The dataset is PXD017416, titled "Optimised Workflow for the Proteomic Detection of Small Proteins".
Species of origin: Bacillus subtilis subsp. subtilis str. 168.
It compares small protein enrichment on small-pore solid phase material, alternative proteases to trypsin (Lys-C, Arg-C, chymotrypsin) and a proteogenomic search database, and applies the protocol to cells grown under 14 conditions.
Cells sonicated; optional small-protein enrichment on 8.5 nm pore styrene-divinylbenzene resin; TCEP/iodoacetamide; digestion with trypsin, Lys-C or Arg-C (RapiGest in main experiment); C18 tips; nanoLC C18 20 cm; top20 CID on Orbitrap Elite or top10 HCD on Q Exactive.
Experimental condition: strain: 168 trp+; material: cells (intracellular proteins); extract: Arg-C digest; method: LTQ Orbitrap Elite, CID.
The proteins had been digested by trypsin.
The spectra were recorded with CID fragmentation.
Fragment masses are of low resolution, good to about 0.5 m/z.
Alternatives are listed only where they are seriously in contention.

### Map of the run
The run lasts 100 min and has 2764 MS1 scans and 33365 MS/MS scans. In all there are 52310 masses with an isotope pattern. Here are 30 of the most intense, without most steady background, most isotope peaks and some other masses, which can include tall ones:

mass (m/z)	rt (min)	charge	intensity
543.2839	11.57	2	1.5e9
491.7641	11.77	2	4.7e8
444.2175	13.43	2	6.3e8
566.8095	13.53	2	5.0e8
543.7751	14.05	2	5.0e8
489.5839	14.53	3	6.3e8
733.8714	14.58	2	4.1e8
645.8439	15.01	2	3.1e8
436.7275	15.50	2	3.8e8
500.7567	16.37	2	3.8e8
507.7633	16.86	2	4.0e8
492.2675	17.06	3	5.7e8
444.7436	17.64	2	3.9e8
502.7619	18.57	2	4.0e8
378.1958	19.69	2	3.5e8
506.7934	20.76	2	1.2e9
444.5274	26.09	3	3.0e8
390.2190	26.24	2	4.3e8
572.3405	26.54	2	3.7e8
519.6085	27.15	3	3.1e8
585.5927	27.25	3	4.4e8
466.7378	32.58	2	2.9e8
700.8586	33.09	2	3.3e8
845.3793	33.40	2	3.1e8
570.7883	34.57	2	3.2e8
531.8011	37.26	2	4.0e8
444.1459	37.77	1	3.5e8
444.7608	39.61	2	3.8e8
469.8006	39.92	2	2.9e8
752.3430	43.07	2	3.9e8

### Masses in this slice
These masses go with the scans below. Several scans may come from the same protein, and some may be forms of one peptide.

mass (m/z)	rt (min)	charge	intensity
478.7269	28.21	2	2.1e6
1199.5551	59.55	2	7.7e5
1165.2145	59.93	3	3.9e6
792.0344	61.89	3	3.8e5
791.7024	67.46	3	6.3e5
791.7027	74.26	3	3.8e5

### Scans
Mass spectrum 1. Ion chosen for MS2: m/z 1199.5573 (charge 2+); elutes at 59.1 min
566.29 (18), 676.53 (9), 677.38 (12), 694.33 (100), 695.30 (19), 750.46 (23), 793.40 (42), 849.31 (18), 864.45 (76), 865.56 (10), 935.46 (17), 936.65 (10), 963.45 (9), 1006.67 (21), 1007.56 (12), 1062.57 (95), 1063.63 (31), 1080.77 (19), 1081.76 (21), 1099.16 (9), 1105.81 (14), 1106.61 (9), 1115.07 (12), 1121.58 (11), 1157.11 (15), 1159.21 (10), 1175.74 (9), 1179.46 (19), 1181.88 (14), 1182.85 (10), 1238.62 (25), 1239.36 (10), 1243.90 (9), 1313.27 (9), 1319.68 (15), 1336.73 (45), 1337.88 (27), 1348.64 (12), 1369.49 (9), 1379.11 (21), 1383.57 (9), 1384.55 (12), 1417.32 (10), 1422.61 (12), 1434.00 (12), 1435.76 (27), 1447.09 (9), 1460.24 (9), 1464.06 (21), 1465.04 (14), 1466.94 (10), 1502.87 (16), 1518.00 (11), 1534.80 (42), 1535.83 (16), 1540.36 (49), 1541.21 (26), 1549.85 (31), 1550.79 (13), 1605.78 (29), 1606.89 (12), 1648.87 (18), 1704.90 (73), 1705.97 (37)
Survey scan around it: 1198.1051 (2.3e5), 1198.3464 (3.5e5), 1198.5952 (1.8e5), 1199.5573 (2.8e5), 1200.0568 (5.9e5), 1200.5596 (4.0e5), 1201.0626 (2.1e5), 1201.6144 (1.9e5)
Rank 1: [Delta:H(2)C(2)]-DGFYQIVNVQSDAAAVQEFDR
P(correct): 90%
Lower-ranked matches: none in contention
Marked peaks: y4 (566.29); y5 (694.33); y6 (793.40); y7 (864.45); y8 (935.46); y9 (1006.67); y10 (1121.58); y12 (1336.73); y13 (1435.76); y14 (1549.85); y15 (1648.87); b6 (750.46); b8 (963.45); b9 (1062.57); b14 (1534.80); b15 (1605.78); b16 (1704.90); y5-NH3 (677.38); y12-NH3 (1319.68); y5 M+1 (695.30); y7 M+1 (865.56); y8 M+1 (936.65); y9 M+1 (1007.56); b9 M+1 (1063.63); y12 M+1 (1337.88); b14 M+1 (1535.83); y14 M+1 (1550.79); b15 M+1 (1606.89); b16 M+1 (1705.97)

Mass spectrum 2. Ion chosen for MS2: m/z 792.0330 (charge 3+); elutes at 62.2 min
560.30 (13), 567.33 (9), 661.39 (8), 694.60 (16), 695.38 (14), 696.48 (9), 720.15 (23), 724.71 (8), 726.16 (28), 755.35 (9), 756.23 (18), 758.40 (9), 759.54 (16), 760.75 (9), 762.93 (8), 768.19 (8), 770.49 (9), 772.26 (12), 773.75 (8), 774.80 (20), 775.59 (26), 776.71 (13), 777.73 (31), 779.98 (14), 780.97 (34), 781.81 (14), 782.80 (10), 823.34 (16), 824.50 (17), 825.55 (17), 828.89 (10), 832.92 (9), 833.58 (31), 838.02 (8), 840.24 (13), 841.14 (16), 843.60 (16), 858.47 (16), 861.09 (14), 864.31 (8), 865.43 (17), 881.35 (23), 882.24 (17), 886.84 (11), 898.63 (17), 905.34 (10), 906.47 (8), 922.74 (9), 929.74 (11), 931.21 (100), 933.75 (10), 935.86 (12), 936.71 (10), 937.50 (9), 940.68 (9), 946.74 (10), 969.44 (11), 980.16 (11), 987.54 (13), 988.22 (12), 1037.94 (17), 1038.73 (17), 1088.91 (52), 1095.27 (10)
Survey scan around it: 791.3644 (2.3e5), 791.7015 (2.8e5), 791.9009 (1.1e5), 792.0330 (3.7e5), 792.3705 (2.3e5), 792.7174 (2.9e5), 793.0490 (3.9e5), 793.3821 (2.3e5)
Rank 1: DGFYQIVNVQ[Deamidated]SDAAAVQ[Deamidated]EFDR
P(correct): 40%
Lower-ranked matches: DGFYQIVNVQSDAAAVQ[Deamidated]EFDR with an M+1 precursor (confidence 10%); DGFYQIVN[Deamidated]VQSDAAAVQ[Deamidated]EFDR (confidence 10%); none of these (confidence 40%)
Marked peaks, assuming the first: y7 (865.43); y17++ (946.74); b7 (823.34); b14++ (755.35); b18++ (969.44)

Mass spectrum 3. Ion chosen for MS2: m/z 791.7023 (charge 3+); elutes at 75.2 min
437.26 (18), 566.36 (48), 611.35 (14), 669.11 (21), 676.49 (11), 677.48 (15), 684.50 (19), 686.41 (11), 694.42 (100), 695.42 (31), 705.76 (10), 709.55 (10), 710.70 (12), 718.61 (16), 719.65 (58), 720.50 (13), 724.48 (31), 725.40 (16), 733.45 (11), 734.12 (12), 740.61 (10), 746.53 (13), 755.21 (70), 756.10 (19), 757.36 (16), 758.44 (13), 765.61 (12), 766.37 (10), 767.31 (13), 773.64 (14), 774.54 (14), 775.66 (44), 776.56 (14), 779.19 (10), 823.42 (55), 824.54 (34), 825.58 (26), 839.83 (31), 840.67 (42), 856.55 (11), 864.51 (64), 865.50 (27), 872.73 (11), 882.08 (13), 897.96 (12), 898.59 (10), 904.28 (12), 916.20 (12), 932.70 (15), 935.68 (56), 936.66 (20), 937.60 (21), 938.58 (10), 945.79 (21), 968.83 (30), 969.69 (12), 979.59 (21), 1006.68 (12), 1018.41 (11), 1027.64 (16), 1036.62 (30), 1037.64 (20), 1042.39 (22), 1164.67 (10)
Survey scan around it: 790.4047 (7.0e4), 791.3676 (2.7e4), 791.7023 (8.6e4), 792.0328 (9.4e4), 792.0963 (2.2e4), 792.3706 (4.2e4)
Compared with scan 1, the neutral mass is about 25.01 Da lighter. Shared peaks include that scan's y4, y5, y7, y8 and y9.
Rank 1: DGFYQIVNVQ[Deamidated]SDAAAVQEFDR
P(correct): 70%
Lower-ranked matches: DGFYQIVN[Deamidated]VQSDAAAVQEFDR (confidence 10%); none of these (confidence 20%)
Marked peaks, assuming the first: y3 (437.26); y4 (566.36); y5 (694.42); y7 (864.51); y8 (935.68); y9 (1006.68); y16++ (882.08); y18++ (1027.64); b5 (611.35); b6 (724.48); b7 (823.42); b9 (1036.62); b12++ (684.50); b14++ (755.21); b16++ (840.67); y5 M+1 (695.42); b6 M+1 (725.40); b7 M+1 (824.54); y7 M+1 (865.50); y8 M+1 (936.66); b9 M+1 (1037.64)

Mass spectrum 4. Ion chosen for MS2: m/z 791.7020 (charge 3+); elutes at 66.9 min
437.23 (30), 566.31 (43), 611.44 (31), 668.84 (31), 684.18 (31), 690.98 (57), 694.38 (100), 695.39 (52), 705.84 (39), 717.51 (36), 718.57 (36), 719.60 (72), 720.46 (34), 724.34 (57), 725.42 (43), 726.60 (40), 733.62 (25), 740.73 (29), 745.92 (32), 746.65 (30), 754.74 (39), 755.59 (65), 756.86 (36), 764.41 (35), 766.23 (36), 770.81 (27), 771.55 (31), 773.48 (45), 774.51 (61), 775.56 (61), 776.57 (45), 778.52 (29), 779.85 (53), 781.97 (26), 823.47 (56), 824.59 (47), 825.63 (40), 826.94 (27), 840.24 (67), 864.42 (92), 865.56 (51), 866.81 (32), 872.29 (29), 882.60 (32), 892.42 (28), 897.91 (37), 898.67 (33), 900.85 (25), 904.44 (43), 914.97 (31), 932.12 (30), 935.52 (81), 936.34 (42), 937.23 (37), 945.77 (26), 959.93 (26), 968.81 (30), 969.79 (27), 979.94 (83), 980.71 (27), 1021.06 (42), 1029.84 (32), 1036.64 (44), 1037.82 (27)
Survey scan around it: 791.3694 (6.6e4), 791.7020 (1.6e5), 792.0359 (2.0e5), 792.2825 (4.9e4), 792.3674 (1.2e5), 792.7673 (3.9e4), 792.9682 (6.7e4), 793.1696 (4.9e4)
Rank 1: DGFYQIVNVQSDAAAVQEFDR with an M+1 precursor
P(correct): 30%
Lower-ranked matches: DGFYQIVNVQ[Deamidated]SDAAAVQEFDR (confidence 25%); DGFYQIVN[Deamidated]VQSDAAAVQEFDR (confidence 20%); none of these (confidence 25%)
Marked peaks, assuming the first: y3 (437.23); y4 (566.31); y5 (694.38); y7 (864.42); y8 (935.52); y12++ (668.84); y14++ (775.56); y17++ (945.77); b6 (724.34); b7 (823.47); b9 (1036.64); b13++ (719.60); b16++ (840.24); b18++ (968.81); y5 M+1 (695.39); y7 M+1 (865.56); y8 M+1 (936.34); b9 M+1 (1037.82)

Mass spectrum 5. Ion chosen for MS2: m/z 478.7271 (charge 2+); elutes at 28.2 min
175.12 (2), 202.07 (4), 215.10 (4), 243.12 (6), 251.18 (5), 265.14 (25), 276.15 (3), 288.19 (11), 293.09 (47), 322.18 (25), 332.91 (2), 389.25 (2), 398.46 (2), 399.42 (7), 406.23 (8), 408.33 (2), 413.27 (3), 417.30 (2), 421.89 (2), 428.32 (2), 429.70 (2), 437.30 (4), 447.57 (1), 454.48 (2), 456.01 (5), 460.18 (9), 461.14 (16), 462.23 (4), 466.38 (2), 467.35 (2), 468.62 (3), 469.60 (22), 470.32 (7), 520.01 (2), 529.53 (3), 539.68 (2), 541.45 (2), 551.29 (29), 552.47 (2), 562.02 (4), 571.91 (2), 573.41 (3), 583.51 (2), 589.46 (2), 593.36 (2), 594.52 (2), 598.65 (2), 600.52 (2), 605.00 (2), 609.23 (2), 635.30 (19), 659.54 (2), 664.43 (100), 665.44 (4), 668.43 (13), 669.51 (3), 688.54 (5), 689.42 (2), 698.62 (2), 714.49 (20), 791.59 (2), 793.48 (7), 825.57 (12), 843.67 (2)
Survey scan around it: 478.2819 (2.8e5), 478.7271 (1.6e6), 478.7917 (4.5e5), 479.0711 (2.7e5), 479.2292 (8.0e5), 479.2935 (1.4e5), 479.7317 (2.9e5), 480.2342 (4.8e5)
Rank 1: YEINDFR
P(correct): 99%
Lower-ranked matches: none in contention
Marked peaks: y1 (175.12); y2 (322.18); y3 (437.30); y4 (551.29); y5 (664.43); y6 (793.48); b2 (293.09); b3 (406.23); b5 (635.30); a2 (265.14); p-H2O++ (469.60); y4 M+1 (552.47); y5 M+1 (665.44)

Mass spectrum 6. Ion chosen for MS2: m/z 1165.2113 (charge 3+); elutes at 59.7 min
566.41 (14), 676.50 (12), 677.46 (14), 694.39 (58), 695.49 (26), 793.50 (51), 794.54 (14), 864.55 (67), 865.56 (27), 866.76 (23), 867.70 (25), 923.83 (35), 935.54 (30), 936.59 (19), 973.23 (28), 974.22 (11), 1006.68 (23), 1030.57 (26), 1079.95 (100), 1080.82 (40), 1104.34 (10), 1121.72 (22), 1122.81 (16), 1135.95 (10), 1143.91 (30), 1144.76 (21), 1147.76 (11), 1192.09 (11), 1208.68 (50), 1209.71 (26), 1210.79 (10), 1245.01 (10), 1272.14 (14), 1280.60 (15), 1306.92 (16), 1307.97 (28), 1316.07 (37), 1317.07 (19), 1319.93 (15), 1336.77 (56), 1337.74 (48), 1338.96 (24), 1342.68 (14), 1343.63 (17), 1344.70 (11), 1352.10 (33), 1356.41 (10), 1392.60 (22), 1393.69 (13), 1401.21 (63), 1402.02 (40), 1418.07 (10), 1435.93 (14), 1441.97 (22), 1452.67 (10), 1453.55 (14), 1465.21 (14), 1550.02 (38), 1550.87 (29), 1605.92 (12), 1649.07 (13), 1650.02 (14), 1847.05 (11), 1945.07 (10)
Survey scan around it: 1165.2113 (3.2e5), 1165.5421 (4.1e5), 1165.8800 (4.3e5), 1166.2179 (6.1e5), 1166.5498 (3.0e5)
Against scan 1, this peptide measures about 1095.51 Da heavier. The peaks in common include scan 1's y6, y7, y8, y9, y10, y12, y13 and y14.
Rank 1: LAYEINDFRDGFYQIVNVQSDAAAVQEFDR
P(correct): 99%
Lower-ranked matches: none in contention
Marked peaks: y4 (566.41); y5 (694.39); y6 (793.50); y7 (864.55); y8 (935.54); y9 (1006.68); y10 (1121.72); y11 (1208.68); y12 (1336.77); y13 (1435.93); y14 (1550.02); y25++ (1452.67); b15++ (923.83); b16 (1945.07); b16++ (973.23); b18++ (1079.95); b19++ (1143.91); b21++ (1245.01); b22++ (1280.60); b23++ (1316.07); b26++ (1465.21); y5-NH3 (677.46); b23-H2O++ (1306.92); a6 or y5-H2O (676.50); y5 M+1 (695.49); y6 M+1 (794.54); y7 M+1 (865.56); y8 M+1 (936.59); y10 M+1 (1122.81); y12 M+1 (1337.74); y14 M+1 (1550.87)

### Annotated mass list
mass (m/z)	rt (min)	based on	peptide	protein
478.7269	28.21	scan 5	YEINDFR	rpsF
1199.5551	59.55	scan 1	[Delta:H(2)C(2)]-DGFYQIVNVQSDAAAVQEFDR	rpsF
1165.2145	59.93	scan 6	LAYEINDFRDGFYQIVNVQSDAAAVQEFDR	rpsF
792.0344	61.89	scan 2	DGFYQIVNVQ[Deamidated]SDAAAVQ[Deamidated]EFDR (only a guess)	rpsF, if the peptide is right
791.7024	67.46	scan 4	DGFYQIVNVQSDAAAVQEFDR with an M+1 precursor (only a guess)	rpsF, if the peptide is right
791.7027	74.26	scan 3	DGFYQIVNVQ[Deamidated]SDAAAVQEFDR (uncertain)	rpsF, if the peptide is right

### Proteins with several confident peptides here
- Scans 1, 5 and 6: 3 peptides of Small ribosomal subunit protein bS6 (rpsF, P21468). These scans cover residues 48-77 of its 95 residues. Scans 2, 3 and 4 may belong here too.